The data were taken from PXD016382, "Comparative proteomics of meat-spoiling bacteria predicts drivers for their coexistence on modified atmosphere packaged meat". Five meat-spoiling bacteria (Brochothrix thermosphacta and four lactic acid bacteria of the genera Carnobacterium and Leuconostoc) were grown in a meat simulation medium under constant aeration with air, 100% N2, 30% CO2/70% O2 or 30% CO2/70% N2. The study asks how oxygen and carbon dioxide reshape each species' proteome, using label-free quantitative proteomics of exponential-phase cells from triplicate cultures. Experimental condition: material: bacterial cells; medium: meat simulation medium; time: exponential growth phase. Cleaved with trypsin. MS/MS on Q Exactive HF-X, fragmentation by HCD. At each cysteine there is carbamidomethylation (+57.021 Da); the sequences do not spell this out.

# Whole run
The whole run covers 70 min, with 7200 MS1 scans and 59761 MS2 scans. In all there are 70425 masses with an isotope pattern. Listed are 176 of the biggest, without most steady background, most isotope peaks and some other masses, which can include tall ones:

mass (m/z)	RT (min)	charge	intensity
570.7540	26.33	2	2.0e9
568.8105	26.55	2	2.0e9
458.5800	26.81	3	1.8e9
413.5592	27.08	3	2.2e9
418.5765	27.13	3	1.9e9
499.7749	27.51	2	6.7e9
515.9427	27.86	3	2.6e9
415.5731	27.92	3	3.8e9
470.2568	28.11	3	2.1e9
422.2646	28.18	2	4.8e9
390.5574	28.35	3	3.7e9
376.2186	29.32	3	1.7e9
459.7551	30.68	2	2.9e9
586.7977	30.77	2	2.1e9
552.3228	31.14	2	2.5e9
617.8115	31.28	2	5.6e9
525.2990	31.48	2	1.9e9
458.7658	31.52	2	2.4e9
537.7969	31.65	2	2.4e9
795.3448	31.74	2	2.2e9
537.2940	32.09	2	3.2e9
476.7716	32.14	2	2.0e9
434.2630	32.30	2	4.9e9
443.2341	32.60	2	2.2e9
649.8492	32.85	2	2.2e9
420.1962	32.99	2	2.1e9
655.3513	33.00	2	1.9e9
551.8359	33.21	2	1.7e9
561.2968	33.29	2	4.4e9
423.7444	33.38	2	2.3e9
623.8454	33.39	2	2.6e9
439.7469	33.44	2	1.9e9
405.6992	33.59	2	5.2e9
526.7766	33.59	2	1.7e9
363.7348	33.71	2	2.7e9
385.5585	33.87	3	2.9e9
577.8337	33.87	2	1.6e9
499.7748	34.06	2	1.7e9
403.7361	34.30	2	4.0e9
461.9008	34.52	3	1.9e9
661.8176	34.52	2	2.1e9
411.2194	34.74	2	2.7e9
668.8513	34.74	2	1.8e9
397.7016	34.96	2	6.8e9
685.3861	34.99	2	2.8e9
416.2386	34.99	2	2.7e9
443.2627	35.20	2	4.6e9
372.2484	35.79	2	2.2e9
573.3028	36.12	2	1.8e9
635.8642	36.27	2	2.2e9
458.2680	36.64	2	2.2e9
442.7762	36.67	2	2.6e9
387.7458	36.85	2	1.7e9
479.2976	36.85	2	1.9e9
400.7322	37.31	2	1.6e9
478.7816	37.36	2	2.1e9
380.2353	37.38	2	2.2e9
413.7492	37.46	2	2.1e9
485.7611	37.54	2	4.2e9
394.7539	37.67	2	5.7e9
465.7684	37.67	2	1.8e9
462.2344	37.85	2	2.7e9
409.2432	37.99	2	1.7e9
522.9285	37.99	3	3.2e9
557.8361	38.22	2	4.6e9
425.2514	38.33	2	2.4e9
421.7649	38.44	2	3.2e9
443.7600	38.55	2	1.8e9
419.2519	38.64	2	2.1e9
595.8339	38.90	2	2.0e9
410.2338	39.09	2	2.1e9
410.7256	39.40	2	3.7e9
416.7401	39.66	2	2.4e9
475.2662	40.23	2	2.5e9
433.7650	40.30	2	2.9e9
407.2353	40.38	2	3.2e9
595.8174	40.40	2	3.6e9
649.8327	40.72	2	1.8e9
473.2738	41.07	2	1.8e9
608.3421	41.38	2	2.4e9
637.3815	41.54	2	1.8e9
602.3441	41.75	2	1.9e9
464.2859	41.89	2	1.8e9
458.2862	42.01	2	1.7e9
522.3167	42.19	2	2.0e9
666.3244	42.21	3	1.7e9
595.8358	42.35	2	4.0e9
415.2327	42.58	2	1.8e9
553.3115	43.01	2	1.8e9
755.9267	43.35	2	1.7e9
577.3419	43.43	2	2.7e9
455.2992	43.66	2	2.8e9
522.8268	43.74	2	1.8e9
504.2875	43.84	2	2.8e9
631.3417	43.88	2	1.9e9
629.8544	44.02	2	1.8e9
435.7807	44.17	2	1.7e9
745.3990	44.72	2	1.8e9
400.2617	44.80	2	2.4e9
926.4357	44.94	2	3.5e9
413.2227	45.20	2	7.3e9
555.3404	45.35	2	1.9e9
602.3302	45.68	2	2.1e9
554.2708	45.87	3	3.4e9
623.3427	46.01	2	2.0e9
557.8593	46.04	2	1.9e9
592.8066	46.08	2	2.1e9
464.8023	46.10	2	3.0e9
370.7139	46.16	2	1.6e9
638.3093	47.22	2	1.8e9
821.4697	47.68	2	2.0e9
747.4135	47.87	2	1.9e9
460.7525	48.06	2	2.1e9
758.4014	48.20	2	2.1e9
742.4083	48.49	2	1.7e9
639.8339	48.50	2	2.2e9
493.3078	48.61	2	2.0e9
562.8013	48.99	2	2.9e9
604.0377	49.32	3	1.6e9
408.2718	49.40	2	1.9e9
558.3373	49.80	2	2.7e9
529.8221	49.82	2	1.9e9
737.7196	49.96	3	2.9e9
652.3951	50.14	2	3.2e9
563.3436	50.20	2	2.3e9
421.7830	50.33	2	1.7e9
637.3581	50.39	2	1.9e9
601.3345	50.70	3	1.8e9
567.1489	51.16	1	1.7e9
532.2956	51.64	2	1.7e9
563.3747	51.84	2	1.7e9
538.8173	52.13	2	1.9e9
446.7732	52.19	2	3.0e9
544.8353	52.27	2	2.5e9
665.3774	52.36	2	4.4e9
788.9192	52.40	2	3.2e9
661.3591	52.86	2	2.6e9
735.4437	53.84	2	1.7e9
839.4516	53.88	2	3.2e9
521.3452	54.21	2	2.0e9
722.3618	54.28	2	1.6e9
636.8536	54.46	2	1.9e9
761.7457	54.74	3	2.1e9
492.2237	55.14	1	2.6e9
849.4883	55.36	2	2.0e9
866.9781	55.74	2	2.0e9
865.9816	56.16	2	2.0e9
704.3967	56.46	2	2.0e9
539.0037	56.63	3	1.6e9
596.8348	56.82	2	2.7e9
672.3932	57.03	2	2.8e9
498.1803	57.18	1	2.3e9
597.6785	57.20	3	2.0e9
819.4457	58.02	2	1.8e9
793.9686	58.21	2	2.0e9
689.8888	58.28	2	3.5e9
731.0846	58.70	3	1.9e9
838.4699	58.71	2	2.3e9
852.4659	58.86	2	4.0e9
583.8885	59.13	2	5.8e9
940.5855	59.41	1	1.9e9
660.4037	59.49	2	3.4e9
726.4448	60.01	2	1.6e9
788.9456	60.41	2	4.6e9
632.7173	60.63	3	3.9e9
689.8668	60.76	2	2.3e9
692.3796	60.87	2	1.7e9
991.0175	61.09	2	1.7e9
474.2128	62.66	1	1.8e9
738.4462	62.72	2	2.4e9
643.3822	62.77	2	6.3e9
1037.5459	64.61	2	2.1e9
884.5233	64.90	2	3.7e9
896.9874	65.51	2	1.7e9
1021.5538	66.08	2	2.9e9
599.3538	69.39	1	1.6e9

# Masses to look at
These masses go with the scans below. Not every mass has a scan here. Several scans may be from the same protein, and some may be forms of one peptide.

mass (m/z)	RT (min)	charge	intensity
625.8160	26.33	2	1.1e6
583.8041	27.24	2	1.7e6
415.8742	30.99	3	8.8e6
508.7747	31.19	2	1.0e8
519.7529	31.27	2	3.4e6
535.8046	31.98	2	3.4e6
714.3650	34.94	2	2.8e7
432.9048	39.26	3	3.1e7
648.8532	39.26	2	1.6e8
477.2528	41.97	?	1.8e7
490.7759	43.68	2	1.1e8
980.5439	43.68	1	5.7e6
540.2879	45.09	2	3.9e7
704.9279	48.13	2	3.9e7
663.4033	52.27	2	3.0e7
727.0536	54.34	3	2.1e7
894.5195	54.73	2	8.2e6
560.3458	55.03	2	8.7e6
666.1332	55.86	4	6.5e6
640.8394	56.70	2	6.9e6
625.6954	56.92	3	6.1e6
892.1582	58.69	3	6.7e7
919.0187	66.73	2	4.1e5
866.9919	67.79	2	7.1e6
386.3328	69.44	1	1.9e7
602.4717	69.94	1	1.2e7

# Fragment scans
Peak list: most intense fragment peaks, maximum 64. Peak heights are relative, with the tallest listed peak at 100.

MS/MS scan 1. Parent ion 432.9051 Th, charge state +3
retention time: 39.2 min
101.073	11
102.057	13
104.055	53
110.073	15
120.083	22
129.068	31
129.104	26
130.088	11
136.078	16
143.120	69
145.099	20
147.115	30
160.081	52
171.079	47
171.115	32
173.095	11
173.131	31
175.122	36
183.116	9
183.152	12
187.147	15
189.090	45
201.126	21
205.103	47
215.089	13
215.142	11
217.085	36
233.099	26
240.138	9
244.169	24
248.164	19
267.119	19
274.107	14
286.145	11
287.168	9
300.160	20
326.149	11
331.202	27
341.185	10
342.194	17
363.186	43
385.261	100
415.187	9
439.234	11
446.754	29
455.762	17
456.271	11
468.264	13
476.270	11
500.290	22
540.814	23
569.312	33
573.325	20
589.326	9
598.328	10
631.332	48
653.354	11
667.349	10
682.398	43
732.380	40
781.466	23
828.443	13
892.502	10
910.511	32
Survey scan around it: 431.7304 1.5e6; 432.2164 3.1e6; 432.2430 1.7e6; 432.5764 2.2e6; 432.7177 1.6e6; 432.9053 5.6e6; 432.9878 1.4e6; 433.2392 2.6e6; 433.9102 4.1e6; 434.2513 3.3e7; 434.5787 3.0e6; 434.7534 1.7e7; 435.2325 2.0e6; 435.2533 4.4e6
What it could be:
1. TDGIEVLTHSPK [0.99]
Matched peaks:
mz,ion
102.057,immonium E
110.073,immonium H
129.104,y1-H2O
130.088,y1-NH3
147.115,y1
189.090,a2
217.085,b2
244.169,y2
274.107,b3
286.145,int. DGI
300.160,int. GIE
326.149,int. THS
331.202,y3
415.187,int. DGIE
439.234,int. LTHS
446.754,y8-H2O²⁺
455.762,y8²⁺
468.264,y4
540.814,y10²⁺
569.312,y5
589.326,y11-H2O²⁺
598.328,y11²⁺
682.398,y6
781.466,y7
892.502,y8-H2O
910.511,y8
Likely co-fragmented peptide: MTMDPIR, 2+, precursor 432.22. Ions: y1 175.122, b2 233.099, y3 385.261, y4 500.290, y5 631.332, y6 732.380

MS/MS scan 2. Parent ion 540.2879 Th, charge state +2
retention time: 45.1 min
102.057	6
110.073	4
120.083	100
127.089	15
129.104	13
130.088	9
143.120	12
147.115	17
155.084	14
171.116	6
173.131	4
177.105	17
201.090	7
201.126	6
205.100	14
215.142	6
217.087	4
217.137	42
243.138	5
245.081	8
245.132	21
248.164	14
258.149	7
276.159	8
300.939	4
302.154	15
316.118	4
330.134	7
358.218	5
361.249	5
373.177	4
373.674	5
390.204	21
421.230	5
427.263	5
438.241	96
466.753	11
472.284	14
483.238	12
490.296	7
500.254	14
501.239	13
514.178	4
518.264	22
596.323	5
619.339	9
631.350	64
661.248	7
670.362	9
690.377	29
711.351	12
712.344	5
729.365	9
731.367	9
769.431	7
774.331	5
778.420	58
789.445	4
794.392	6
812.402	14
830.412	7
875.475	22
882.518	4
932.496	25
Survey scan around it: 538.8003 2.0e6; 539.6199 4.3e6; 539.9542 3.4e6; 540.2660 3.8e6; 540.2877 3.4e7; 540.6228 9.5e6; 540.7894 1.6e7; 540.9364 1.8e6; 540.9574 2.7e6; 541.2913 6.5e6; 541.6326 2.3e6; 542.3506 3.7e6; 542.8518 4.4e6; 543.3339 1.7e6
What it could be:
1. FGPFLQNEK [0.99]
Matched peaks:
mz,ion
102.057,immonium E
120.083,immonium F
127.089,int. GP-CO
129.104,y1-H2O
130.088,y1-NH3
147.115,y1
155.084,int. GP
177.105,a2
205.100,b2
217.137,int. PF-CO
245.132,int. PF
258.149,y2-H2O
276.159,y2
302.154,b3
358.218,int. PFL
373.177,y3-NH3
390.204,y3
438.241,y7²⁺
466.753,y8²⁺
500.254,y4-H2O
501.239,y4-NH3
518.264,y4
631.350,y5
690.377,b6
729.365,int. PFLQNE
778.420,y6
875.475,y7
932.496,y8
Likely co-fragmented peptide: DTCHFILSGDPVEK, 3+, precursor 539.93. Ions: b2 217.087, y4 472.284, b4 514.178, b5 661.248, y7 731.367, b6 774.331

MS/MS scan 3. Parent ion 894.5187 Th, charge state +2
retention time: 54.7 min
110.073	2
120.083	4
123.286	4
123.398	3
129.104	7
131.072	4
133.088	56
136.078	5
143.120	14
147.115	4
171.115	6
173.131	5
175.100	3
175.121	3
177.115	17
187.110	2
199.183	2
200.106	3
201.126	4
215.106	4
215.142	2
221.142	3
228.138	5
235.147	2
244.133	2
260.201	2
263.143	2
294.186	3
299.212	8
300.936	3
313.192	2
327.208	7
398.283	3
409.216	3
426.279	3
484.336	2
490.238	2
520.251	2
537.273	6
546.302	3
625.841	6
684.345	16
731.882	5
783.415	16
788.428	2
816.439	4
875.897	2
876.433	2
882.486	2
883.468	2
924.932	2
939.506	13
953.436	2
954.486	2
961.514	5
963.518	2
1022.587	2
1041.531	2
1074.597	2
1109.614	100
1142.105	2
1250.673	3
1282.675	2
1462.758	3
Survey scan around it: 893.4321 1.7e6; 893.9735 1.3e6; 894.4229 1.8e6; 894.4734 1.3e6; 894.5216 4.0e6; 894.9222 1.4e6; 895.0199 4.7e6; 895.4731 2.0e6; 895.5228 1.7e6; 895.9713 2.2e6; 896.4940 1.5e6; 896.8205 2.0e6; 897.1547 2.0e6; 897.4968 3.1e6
What it could be: unidentified

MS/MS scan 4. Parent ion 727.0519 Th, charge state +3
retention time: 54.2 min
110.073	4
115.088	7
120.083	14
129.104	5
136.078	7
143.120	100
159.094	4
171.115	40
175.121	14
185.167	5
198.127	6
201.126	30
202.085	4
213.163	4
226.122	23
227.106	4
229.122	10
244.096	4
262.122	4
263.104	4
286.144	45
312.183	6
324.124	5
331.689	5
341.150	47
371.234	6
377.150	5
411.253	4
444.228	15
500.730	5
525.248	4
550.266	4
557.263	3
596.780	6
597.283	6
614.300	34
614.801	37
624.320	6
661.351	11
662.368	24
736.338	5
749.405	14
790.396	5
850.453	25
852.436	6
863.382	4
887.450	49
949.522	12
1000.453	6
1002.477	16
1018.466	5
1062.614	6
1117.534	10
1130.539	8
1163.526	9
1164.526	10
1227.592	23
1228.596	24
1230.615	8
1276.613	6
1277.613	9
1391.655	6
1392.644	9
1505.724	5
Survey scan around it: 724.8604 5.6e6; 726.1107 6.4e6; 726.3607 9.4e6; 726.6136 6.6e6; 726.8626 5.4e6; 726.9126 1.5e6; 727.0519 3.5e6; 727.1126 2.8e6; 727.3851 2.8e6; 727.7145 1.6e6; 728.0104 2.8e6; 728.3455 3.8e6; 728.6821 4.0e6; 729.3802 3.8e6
What it could be:
1. KMDEQGIESVLVTSPYNLR [0.90]
Matched peaks:
mz,ion
136.078,immonium Y
175.121,y1
331.689,y5²⁺
500.730,b9-H2O²⁺
550.266,b10-H2O²⁺
662.368,y5
749.405,y6
850.453,y7
949.522,y8
1000.453,b9-H2O
1018.466,b9
1062.614,y9
1117.534,b10
1230.615,b11

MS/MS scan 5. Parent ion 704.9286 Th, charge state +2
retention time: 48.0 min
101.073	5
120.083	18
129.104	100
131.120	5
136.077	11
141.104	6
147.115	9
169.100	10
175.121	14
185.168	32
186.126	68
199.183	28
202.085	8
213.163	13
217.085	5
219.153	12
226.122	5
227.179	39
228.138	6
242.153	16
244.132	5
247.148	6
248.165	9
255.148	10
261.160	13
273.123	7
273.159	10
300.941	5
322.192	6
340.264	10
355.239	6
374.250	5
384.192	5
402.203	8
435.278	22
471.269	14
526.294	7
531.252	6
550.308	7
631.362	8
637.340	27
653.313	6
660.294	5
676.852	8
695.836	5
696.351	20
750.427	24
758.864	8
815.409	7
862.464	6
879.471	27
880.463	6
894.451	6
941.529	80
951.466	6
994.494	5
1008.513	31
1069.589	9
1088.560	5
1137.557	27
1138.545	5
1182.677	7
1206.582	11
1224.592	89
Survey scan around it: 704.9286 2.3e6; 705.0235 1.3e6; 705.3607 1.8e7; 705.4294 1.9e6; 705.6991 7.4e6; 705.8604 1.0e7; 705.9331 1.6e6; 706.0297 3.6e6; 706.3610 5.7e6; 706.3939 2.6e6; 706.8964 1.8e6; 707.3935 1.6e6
What it could be:
1. LILQPNVAANSIR [0.90]
Matched peaks:
mz,ion
101.073,immonium Q
175.121,y1
199.183,a2
227.179,b2
242.153,int. VAA
273.123,int. ANS
340.264,b3
355.239,int. ILQ
471.269,y9²⁺
526.294,y10-H2O²⁺
631.362,y6
941.529,y9
1069.589,y10
1182.677,y11

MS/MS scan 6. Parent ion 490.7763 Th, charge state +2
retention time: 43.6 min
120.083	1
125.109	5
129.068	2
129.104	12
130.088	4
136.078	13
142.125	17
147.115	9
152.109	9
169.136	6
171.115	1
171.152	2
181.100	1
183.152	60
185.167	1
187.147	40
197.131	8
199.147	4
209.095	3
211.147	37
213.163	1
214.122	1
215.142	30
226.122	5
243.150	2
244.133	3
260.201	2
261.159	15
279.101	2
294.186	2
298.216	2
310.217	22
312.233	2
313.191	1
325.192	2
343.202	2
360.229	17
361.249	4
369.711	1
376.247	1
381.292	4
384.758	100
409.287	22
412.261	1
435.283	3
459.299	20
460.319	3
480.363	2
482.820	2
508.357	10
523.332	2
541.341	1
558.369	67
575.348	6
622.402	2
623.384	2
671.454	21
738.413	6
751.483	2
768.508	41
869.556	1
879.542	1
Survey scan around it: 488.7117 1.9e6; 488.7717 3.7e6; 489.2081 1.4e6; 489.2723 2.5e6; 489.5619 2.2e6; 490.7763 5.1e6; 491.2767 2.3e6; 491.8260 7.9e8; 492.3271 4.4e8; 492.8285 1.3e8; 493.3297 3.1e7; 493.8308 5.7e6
What it could be:
1. EIYDVTLK [0.90]
Matched peaks:
mz,ion
129.104,y1-H2O
130.088,y1-NH3
136.078,immonium Y
147.115,y1
215.142,a2
260.201,y2
361.249,y3
369.711,y6²⁺
460.319,y4
575.348,y5
738.413,y6

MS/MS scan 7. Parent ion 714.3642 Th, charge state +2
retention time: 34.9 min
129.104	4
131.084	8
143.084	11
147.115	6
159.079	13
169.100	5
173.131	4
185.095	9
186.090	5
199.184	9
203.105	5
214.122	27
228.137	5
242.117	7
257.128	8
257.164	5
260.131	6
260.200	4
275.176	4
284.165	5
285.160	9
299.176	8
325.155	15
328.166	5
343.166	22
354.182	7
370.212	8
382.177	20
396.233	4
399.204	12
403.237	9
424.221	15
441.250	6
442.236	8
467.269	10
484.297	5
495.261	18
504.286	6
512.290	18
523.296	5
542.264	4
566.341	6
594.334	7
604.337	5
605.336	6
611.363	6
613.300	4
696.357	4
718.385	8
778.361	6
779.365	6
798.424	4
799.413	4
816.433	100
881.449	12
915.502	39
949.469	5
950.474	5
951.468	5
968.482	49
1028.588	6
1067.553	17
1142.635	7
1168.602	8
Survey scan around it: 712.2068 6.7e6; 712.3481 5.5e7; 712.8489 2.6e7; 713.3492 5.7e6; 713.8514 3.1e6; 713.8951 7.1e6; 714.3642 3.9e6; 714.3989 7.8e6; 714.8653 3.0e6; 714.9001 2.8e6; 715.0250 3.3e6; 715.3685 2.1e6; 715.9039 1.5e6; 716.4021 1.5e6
What it could be:
1. SATTVSYNTNEIK [0.99]
Matched peaks:
mz,ion
129.104,y1-H2O
131.084,a2
147.115,y1
159.079,b2
242.117,b3-H2O
260.131,b3
260.200,y2
343.166,b4-H2O
442.236,b5-H2O
604.337,y5
718.385,y6
881.449,y7
950.474,y8-H2O
968.482,y8
1067.553,y9
1168.602,y10

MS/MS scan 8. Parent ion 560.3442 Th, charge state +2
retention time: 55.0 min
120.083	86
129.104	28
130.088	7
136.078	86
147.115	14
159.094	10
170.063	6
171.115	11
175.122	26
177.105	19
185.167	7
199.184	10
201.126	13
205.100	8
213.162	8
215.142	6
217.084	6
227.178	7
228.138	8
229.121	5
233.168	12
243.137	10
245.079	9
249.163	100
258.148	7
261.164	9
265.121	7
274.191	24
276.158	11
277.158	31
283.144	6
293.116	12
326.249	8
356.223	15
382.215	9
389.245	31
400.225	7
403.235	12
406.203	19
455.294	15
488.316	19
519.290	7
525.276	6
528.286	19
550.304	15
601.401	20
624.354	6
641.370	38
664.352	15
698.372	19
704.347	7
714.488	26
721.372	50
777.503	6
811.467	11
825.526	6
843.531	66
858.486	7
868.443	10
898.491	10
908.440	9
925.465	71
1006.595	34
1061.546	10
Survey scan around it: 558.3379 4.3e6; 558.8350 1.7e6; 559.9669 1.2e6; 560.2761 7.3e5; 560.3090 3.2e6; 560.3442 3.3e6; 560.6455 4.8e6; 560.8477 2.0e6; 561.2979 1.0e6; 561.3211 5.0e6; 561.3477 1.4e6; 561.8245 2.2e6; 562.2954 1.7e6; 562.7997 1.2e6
What it could be:
1. IYEILVLEK [0.99]
Matched peaks:
mz,ion
129.104,y1-H2O
130.088,y1-NH3
136.078,immonium Y
147.115,y1
249.163,a2
258.148,y2-H2O
276.158,y2
277.158,b2
326.249,int. ILV
356.223,int. EIL
389.245,y3
406.203,b3
455.294,int. EILV
488.316,y4
519.290,b4
601.401,y5
714.488,y6
825.526,y7-H2O
843.531,y7
1006.595,y8
Likely co-fragmented peptide: GDKVQLIGFGNFEVR, 3+, precursor 560.31. Ions: y1 175.122, y2 274.191, b4 400.225, y3 403.235, b5 528.286, y4 550.304, b6 641.370, y5 664.352, y6 721.372, y7 868.443, y8 925.465

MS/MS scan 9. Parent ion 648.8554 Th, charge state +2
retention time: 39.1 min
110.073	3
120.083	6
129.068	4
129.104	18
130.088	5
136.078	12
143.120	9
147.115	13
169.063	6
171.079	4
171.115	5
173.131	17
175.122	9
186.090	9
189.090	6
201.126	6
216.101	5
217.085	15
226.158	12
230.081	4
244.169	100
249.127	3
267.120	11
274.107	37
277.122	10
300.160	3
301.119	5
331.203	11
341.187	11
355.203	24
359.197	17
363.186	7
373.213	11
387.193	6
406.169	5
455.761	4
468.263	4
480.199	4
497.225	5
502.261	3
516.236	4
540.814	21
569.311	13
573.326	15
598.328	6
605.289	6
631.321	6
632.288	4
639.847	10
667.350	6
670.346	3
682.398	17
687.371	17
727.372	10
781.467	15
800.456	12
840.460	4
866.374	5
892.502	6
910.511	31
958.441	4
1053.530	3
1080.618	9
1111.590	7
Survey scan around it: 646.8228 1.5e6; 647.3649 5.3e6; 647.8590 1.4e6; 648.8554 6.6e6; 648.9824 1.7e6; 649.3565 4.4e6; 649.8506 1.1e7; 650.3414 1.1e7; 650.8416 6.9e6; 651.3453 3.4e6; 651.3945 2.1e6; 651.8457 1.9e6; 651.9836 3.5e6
Same neutral mass as scan 1, at another charge and at about the same time. The peaks in common include that scan's y4, y5, y6, y7, y8, y8²⁺, y10²⁺ and y11²⁺.
What it could be:
1. TDGIEVLTHSPK [0.99]
Matched peaks:
mz,ion
110.073,immonium H
129.104,y1-H2O
130.088,y1-NH3
143.120,int. GI-CO
147.115,y1
171.115,int. GI
189.090,a2
217.085,b2
226.158,y2-H2O
244.169,y2
274.107,b3
300.160,int. GIE
331.203,y3
359.197,a4
387.193,b4
455.761,y8²⁺
468.263,y4
516.236,b5
540.814,y10²⁺
569.311,y5
598.328,y11²⁺
639.847,p-H2O²⁺
682.398,y6
781.467,y7
892.502,y8-H2O
910.511,y8
1053.530,b10
1080.618,y10

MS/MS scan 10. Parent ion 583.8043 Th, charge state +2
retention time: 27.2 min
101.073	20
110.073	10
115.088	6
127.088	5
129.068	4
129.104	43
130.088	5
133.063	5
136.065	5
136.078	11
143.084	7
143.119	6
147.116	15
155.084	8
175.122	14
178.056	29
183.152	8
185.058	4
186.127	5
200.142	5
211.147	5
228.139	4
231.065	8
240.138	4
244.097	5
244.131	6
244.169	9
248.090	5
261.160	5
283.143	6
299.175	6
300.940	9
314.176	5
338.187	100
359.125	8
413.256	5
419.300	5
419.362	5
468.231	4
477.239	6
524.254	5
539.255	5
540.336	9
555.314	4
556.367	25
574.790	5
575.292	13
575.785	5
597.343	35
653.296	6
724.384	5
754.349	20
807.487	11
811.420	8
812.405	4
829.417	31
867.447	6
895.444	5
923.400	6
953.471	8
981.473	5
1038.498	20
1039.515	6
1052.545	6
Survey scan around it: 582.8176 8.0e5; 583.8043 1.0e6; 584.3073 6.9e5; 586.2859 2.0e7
What it could be:
1. KGNLTEADYR [0.99]
Matched peaks:
mz,ion
136.078,immonium Y
175.122,y1
186.127,b2
283.143,b3-NH3
338.187,y2
413.256,b4
524.254,y4
574.790,p-H2O²⁺
575.292,p-NH3²⁺
653.296,y5
754.349,y6
829.417,b8
981.473,y8
1038.498,y9

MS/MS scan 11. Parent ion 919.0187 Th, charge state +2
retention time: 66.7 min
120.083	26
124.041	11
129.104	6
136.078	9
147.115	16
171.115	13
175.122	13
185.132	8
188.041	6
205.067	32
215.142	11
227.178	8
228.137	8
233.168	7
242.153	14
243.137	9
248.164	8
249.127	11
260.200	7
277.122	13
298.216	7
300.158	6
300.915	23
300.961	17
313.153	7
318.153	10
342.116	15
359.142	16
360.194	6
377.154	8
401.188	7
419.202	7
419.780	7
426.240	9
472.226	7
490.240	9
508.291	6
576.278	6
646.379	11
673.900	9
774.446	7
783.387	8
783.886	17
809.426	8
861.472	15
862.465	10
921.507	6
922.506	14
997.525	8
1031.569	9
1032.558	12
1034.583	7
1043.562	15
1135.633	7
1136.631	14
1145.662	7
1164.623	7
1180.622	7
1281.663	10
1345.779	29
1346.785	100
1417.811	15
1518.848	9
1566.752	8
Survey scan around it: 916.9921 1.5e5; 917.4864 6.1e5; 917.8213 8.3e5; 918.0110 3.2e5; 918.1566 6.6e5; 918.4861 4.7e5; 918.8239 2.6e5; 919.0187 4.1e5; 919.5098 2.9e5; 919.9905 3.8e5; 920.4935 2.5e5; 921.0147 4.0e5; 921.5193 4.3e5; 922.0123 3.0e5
What it could be:
1. GM(+15.99)LTAPITILNWSFVR isolated at M+2 [0.80]
2. GM(+15.99)LTAPITILN(+0.98)WSFVR isolated at M+1 [0.15]
Matched peaks, assuming the first:
mz,ion
120.083,immonium F
175.122,y1
205.067,b2
318.153,b3
401.188,b4-H2O
419.202,b4
426.240,b5-CH4SO
472.226,b5-H2O
490.240,b5
508.291,y4
921.507,y7
922.506,y7+i
1034.583,y8
1135.633,y9
1136.631,y9+i
1345.779,y11
1346.785,y11+i

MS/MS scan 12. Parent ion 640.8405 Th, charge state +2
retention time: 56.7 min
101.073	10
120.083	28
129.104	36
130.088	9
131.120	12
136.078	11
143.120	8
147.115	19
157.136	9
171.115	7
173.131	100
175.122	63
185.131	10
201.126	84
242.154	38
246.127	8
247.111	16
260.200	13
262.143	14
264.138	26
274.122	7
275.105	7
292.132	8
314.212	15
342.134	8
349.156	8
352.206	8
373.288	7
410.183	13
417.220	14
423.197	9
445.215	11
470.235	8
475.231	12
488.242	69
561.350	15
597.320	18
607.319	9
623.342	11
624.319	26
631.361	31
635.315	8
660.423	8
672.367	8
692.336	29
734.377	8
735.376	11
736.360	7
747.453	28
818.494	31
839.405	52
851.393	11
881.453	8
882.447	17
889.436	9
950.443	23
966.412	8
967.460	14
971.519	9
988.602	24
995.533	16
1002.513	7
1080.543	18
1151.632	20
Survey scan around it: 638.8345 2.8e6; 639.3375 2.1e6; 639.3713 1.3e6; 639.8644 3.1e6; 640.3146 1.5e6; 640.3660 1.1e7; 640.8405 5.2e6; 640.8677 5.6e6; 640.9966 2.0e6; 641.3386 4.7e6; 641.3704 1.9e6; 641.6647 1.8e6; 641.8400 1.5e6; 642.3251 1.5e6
What it could be:
1. SLLQFGFPEDK [0.99]
Matched peaks:
mz,ion
101.073,immonium Q
120.083,immonium F
129.104,y1-H2O
130.088,y1-NH3
147.115,y1
173.131,a2
201.126,b2
242.154,int. LQ
262.143,y2
314.212,b3
342.134,int. PED
470.235,y4-H2O
475.231,y8-H2O²⁺
488.242,y4
597.320,y10²⁺
635.315,y5
692.336,y6
839.405,y7
950.443,y8-NH3
967.460,y8
1002.513,b9-NH3
1080.543,y9
Likely co-fragmented peptide: QYGLASVGMILK, 2+, precursor 640.37. Ions: y2 260.200, b2 292.132, b3 349.156, y3 373.288, y5 561.350, y6 660.423, y7 747.453, y8 818.494, y10 988.602

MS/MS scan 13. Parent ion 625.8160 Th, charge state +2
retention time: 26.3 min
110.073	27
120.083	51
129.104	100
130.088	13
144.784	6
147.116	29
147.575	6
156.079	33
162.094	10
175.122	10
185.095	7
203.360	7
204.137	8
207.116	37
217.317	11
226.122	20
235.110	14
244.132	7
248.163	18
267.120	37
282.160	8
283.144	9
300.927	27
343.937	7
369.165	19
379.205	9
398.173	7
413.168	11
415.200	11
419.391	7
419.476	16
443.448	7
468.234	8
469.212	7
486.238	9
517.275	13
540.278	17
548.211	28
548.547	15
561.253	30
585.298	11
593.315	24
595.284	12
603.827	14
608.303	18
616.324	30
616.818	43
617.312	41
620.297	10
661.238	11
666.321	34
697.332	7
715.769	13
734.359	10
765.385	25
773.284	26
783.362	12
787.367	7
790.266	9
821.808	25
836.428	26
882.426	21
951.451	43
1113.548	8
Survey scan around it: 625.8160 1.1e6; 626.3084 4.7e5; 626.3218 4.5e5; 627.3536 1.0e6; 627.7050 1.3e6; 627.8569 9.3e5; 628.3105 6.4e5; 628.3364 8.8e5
What it could be:
1. GNKDAVASEMTK [0.99]
Matched peaks:
mz,ion
129.104,y1-H2O
130.088,y1-NH3
147.116,y1
248.163,y2
282.160,b3-H2O
283.144,b3-NH3
379.205,y3
398.173,b4-NH3
415.200,b4
468.234,b5-H2O
469.212,b5-NH3
486.238,b5
540.278,y10²⁺
585.298,b6
595.284,y5
616.818,p-H2O²⁺
666.321,y6
765.385,y7
836.428,y8
951.451,y9

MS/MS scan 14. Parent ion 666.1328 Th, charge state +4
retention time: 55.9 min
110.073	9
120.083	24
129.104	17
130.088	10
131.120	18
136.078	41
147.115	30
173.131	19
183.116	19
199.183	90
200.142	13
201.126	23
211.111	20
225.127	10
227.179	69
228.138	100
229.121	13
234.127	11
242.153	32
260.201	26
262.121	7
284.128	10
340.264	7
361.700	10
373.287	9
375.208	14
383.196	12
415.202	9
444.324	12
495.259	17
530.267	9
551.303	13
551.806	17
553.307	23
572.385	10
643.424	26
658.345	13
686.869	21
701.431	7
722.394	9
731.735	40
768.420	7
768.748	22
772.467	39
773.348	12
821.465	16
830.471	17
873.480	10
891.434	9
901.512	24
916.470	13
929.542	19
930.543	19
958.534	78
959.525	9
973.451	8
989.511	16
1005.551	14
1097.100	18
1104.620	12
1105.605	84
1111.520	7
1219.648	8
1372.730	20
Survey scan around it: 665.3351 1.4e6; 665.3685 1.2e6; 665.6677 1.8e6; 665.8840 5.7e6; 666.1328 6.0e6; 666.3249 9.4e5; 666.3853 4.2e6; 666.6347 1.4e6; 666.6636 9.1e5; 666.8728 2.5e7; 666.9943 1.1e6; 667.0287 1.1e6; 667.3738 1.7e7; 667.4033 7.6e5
What it could be:
1. LIIQPSSSLLHVPITVAHETTFEK isolated at M+1 [0.90]
Matched peaks:
mz,ion
110.073,immonium H
120.083,immonium F
129.104,y1-H2O
130.088,y1-NH3
147.115,y1
199.183,a2
227.179,b2
340.264,b3
686.869,y12²⁺
731.735,y20³⁺
891.434,y7
1097.100,y20²⁺
1372.730,y12

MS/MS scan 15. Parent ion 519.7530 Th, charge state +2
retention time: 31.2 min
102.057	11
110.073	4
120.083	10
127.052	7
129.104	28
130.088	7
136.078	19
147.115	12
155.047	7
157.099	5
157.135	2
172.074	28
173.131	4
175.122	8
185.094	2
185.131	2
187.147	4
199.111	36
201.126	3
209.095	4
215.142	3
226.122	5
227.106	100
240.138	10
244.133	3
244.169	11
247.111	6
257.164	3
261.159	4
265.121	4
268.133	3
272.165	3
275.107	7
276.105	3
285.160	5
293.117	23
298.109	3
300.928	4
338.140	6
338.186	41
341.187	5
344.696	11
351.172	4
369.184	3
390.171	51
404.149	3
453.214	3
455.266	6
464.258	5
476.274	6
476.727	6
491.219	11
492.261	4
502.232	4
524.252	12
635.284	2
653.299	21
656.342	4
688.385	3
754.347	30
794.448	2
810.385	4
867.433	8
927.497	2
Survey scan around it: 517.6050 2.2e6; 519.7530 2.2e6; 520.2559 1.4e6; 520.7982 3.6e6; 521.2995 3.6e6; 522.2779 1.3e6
Relative to scan 10, this peptide measures about 128.10 Da lighter. Shared peaks include scan 10's y1, y2, y4, y5 and y6. Shifted by that mass: scan 10's b4 to 285.160 (b3 here).
What it could be:
1. GNLTEADYR [0.99]
Matched peaks:
mz,ion
102.057,immonium E
136.078,immonium Y
155.047,b2-NH3
172.074,b2
175.122,y1
257.164,a3
268.133,b3-NH3
285.160,b3
338.186,y2
369.184,b4-NH3
453.214,y3
524.252,y4
635.284,y5-H2O
653.299,y5
754.347,y6
867.433,y7

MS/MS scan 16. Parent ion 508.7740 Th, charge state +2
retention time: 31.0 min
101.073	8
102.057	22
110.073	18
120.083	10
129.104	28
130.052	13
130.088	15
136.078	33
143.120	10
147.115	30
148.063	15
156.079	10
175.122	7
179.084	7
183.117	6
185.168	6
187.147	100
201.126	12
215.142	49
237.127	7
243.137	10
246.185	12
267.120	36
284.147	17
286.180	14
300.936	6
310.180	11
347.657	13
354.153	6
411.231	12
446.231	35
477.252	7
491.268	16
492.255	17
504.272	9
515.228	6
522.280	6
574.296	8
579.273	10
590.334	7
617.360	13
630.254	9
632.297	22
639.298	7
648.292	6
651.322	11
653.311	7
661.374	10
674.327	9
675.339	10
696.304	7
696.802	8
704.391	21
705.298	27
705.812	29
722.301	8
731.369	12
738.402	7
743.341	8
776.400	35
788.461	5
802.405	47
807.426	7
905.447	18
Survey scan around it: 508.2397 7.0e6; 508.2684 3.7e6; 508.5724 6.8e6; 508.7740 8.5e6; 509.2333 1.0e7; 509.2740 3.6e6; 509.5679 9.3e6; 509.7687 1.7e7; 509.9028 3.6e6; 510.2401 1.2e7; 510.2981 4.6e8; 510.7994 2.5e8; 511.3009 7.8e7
What it could be:
1. TIAVGEPSDK [0.99]
Matched peaks:
mz,ion
102.057,immonium E
129.104,y1-H2O
130.088,y1-NH3
147.115,y1
187.147,a2
215.142,b2
286.180,b3
446.231,y4
632.297,y6
731.369,y7
802.405,y8
Likely co-fragmented peptide: IEDALNSTR, 2+, precursor 509.77. Ions: y1 175.122, b2 243.137, y4 477.252, y5 590.334, y6 661.374, y7 776.400, y8 905.447

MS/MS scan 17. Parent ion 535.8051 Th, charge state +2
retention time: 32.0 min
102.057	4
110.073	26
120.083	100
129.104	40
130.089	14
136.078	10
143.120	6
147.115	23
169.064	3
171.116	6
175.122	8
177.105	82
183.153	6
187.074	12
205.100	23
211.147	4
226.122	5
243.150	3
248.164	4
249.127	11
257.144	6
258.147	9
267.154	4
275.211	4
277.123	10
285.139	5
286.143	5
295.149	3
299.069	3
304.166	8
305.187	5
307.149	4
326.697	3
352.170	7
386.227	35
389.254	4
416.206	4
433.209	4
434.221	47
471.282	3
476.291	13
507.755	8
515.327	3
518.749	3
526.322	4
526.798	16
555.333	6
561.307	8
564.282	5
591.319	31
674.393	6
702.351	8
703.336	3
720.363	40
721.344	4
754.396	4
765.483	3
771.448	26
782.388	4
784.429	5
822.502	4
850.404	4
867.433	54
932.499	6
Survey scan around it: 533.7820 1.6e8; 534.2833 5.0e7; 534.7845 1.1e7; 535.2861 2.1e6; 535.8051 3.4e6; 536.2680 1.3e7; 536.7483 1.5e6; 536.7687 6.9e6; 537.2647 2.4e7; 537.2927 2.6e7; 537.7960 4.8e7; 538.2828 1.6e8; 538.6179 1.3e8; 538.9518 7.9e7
What it could be:
1. EGLPLKEER [0.99]
Matched peaks:
mz,ion
102.057,a1
169.064,b2-H2O
175.122,y1
187.074,b2
304.166,y2
386.227,y6²⁺
433.209,y3
471.282,y8²⁺
526.798,p-H2O²⁺
561.307,y4
674.393,y5
771.448,y6

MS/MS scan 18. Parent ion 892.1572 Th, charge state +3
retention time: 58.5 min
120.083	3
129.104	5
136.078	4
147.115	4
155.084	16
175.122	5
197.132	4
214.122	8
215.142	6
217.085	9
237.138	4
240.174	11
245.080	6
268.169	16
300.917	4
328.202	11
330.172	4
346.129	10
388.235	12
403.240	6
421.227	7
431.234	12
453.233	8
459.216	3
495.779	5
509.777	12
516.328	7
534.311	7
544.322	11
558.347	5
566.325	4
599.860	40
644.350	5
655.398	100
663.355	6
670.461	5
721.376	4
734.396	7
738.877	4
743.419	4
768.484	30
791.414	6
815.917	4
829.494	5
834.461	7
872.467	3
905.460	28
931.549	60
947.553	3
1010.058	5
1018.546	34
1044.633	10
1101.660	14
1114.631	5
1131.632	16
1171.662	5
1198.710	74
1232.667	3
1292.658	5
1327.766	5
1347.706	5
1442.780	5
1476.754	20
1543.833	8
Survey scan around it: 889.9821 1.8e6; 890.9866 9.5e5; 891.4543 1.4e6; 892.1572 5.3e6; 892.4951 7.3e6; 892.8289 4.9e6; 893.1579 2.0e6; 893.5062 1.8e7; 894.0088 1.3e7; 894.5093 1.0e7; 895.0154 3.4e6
What it could be:
1. SPHVIEAGNIITDEPGIYLPGIGGVR [0.99]
Matched peaks:
mz,ion
136.078,immonium Y
155.084,int. PG
175.122,y1
197.132,int. IT-H2O
214.122,int. GGV
215.142,int. IT
217.085,int. TD
237.138,int. HV
245.080,int. DE
268.169,int. PGI
328.202,y7²⁺
330.172,int. ITD
346.129,int. TDE
388.235,y4
421.227,b4
431.234,int. PGIY
453.233,b9²⁺
459.216,int. ITDE
509.777,b10²⁺
534.311,b5
544.322,int. PGIYL
558.347,y6
566.325,b11²⁺
599.860,y12²⁺
655.398,y7
663.355,b6
734.396,b7
738.877,b14²⁺
768.484,y8
791.414,b8
815.917,b16²⁺
872.467,b17²⁺
905.460,b9
931.549,y9
1018.546,b10
1044.633,y10
1101.660,y11
1131.632,b11
1198.710,y12
1327.766,y13
1347.706,b13
1442.780,y14
1476.754,b14
1543.833,y15

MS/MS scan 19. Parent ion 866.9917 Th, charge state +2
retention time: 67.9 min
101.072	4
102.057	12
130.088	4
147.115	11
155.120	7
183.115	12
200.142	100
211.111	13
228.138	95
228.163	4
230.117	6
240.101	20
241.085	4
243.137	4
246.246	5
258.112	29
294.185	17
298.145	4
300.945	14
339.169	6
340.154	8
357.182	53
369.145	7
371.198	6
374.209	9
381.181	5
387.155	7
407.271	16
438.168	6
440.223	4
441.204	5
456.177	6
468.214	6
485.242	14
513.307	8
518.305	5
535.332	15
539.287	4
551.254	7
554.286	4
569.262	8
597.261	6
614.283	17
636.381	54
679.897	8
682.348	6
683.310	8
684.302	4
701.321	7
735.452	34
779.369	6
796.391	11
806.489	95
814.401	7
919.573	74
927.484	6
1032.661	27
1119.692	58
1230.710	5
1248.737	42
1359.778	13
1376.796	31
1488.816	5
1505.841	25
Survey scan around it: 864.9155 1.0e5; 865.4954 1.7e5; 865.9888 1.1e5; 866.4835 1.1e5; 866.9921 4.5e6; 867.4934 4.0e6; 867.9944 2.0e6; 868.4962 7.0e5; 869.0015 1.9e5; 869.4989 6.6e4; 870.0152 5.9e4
What it could be:
1. NLEQESLIAVTQLFK [0.99]
Matched peaks:
mz,ion
101.072,immonium Q
102.057,immonium E
130.088,y1-NH3
147.115,y1
200.142,a2
211.111,b2-NH3
228.138,b2
230.117,int. TQ
240.101,int. EQ-H2O
243.137,int. LE
258.112,int. EQ
294.185,y2
339.169,b3-H2O
340.154,b3-NH3
357.182,b3
369.145,int. EQE-H2O
371.198,int. LEQ
387.155,int. EQE
407.271,y3
468.214,b4-NH3
485.242,b4
518.305,y4-NH3
535.332,y4
597.261,b5-NH3
614.283,b5
636.381,y5
679.897,y12-H2O²⁺
683.310,b6-H2O
701.321,b6
735.452,y6
796.391,b7-H2O
806.489,y7
814.401,b7
919.573,y8
927.484,b8
1032.661,y9
1119.692,y10
1248.737,y11
1359.778,y12-NH3
1376.796,y12
1488.816,y13-NH3
1505.841,y13

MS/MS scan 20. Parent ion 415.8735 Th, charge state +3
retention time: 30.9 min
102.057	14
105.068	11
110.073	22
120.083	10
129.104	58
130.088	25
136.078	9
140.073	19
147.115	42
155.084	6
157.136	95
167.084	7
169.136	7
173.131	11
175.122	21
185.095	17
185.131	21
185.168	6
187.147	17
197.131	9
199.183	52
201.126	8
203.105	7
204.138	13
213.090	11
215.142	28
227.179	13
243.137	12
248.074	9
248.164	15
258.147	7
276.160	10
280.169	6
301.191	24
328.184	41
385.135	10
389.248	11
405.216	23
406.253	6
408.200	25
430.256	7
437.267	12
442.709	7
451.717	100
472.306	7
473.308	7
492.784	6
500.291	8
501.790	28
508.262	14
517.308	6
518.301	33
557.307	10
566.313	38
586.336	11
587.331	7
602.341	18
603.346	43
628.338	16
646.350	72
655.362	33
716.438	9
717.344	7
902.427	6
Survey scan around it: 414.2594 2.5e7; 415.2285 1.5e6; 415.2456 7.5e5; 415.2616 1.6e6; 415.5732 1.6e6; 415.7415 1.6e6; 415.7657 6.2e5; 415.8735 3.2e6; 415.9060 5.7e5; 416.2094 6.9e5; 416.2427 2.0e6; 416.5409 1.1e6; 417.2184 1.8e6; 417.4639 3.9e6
What it could be:
1. ETISCHLTER [0.99]
Matched peaks:
mz,ion
102.057,a1
110.073,immonium H
175.122,y1
203.105,a2
213.090,b2-H2O
328.184,y5²⁺
385.135,int. SCH
405.216,y3
408.200,y6²⁺
442.709,y7-H2O²⁺
451.717,y7²⁺
500.291,y4-H2O
508.262,y8²⁺
518.301,y4
655.362,y5
902.427,y7

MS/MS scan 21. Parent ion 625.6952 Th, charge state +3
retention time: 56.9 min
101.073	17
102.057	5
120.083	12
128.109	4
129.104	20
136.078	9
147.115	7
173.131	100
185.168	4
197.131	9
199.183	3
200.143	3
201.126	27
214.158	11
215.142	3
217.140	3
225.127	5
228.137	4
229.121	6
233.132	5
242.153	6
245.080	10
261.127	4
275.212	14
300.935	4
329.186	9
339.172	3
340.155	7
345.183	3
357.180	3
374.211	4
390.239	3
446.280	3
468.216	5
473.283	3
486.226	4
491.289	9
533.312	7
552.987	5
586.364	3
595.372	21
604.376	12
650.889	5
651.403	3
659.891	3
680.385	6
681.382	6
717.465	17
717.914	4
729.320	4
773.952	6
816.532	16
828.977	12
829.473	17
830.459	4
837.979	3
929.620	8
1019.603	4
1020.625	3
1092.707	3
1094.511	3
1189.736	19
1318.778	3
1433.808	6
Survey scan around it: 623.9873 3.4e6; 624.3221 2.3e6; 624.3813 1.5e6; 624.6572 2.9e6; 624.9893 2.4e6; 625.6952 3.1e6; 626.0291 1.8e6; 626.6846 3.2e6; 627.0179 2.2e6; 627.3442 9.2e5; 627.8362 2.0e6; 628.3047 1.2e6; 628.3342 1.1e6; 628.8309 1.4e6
What it could be:
1. TVQLDEPYLVLLTDKK [0.99]
Matched peaks:
mz,ion
101.073,immonium Q
102.057,immonium E
129.104,y1-H2O
136.078,immonium Y
147.115,y1
173.131,a2
197.131,int. LT-H2O
200.143,int. VQ-CO
201.126,b2
214.158,int. QL-CO
215.142,int. LT
228.137,int. VQ
229.121,int. LD
233.132,int. PY-CO
242.153,int. QL
245.080,int. DE
261.127,int. PY
275.212,y2
329.186,b3
345.183,int. TDK
357.180,int. QLD
374.211,int. PYL
390.239,y3
473.283,y4-H2O
486.226,int. QLDE
491.289,y4
586.364,y5-H2O
595.372,y10²⁺
604.376,y5
650.889,y11-H2O²⁺
659.891,y11²⁺
717.465,y6
773.952,y13²⁺
816.532,y7
828.977,y14-H2O²⁺
829.473,y14-NH3²⁺
837.979,y14²⁺
929.620,y8
1189.736,y10
1318.778,y11
1433.808,y12

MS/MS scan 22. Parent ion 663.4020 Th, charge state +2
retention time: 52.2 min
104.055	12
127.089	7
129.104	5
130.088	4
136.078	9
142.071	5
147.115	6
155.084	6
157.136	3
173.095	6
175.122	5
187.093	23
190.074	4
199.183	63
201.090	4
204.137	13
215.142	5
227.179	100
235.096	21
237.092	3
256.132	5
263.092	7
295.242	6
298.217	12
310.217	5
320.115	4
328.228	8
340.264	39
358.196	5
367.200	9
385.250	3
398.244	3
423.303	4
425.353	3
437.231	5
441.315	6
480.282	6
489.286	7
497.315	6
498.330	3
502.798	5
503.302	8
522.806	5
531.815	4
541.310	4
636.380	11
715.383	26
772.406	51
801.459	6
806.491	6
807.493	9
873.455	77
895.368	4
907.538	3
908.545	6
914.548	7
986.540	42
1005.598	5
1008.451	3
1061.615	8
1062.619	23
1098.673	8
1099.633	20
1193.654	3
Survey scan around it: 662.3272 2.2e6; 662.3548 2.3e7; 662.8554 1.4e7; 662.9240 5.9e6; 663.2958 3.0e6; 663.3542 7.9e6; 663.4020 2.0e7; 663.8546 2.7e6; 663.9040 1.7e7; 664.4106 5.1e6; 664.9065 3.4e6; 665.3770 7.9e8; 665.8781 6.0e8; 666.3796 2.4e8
What it could be:
1. LLIITGPEGGLSR [0.99]
Matched peaks:
mz,ion
127.089,int. GP-CO
155.084,int. GP
175.122,y1
199.183,a2
215.142,int. IT
227.179,b2
256.132,int. TGP
310.217,int. IIT-H2O
328.228,int. IIT
340.264,b3
358.196,y7²⁺
385.250,int. IITG
437.231,y9²⁺
441.315,int. LIIT
489.286,y5
541.310,y11-H2O²⁺
715.383,y7
772.406,y8
873.455,y9
986.540,y10
1099.633,y11
Likely co-fragmented peptide: MMGPTGIGVLYGK, 2+, precursor 662.36. Ions: y1 147.115, y2 204.137, b2 263.092, b3 320.115, y6 636.380, y8 806.491, y9 907.538, y11 1061.615

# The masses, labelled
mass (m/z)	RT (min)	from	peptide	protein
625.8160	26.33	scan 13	GNKDAVASEMTK	metE
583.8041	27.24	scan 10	KGNLTEADYR	metE
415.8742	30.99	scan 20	ETISCHLTER	rsmE
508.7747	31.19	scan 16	TIAVGEPSDK	Aminopeptidase P family protein (A0A1D2KV11)
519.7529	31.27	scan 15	GNLTEADYR	metE
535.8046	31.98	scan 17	EGLPLKEER	metE
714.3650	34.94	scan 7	SATTVSYNTNEIK	trmK
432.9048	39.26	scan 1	TDGIEVLTHSPK	Aminopeptidase P family protein (A0A1D2KV11)
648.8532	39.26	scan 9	TDGIEVLTHSPK	Aminopeptidase P family protein (A0A1D2KV11)
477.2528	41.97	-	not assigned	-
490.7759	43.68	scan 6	EIYDVTLK	Aminopeptidase P family protein (A0A1D2KV11)
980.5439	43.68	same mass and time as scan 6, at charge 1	EIYDVTLK	Aminopeptidase P family protein (A0A1D2KV11)
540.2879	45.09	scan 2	FGPFLQNEK	trmK
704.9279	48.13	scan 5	LILQPNVAANSIR	trmK
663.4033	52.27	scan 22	LLIITGPEGGLSR	rsmE
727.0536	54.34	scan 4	KMDEQGIESVLVTSPYNLR	Aminopeptidase P family protein (A0A1D2KV11)
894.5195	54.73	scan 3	not assigned	-
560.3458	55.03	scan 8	IYEILVLEK	trmK
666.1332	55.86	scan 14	LIIQPSSSLLHVPITVAHETTFEK isolated at M+1	metE
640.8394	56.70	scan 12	SLLQFGFPEDK	metE
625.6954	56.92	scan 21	TVQLDEPYLVLLTDKK	metE
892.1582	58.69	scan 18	SPHVIEAGNIITDEPGIYLPGIGGVR	Aminopeptidase P family protein (A0A1D2KV11)
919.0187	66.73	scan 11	GM(+15.99)LTAPITILNWSFVR isolated at M+2 (uncertain)	metE
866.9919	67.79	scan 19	NLEQESLIAVTQLFK	czrA
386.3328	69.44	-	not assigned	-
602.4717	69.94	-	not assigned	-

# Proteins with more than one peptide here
- Scans 1, 4, 6, 9, 16 and 18: 5 peptides of Aminopeptidase P family protein (CNY62_01680, A0A1D2KV11). These scans cover residues 10-28, 227-236, 239-246, 303-328 and 337-348 of its 353 residues.
- Scans 2, 5, 7 and 8: 4 peptides of tRNA (Adenine(22)-N(1))-methyltransferase (trmK, A0A1D2KNF6). These scans cover residues 119-131 and 153-183 of its 233 residues.
- Scans 10, 11, 12, 13, 14, 15, 17 and 21: 8 peptides of 5-methyltetrahydropteroyltriglutamate--homocysteine methyltransferase (metE, A0A1D2LUW5). These scans cover residues 103-114, 201-216, 274-284, 320-343, 455-464, 556-571 and 611-619 of its 761 residues.
- Scans 20 and 22: 2 peptides of Ribosomal RNA small subunit methyltransferase E (rsmE, A0A1D2LUY4). These scans cover residues 58-67 and 196-208 of its 248 residues.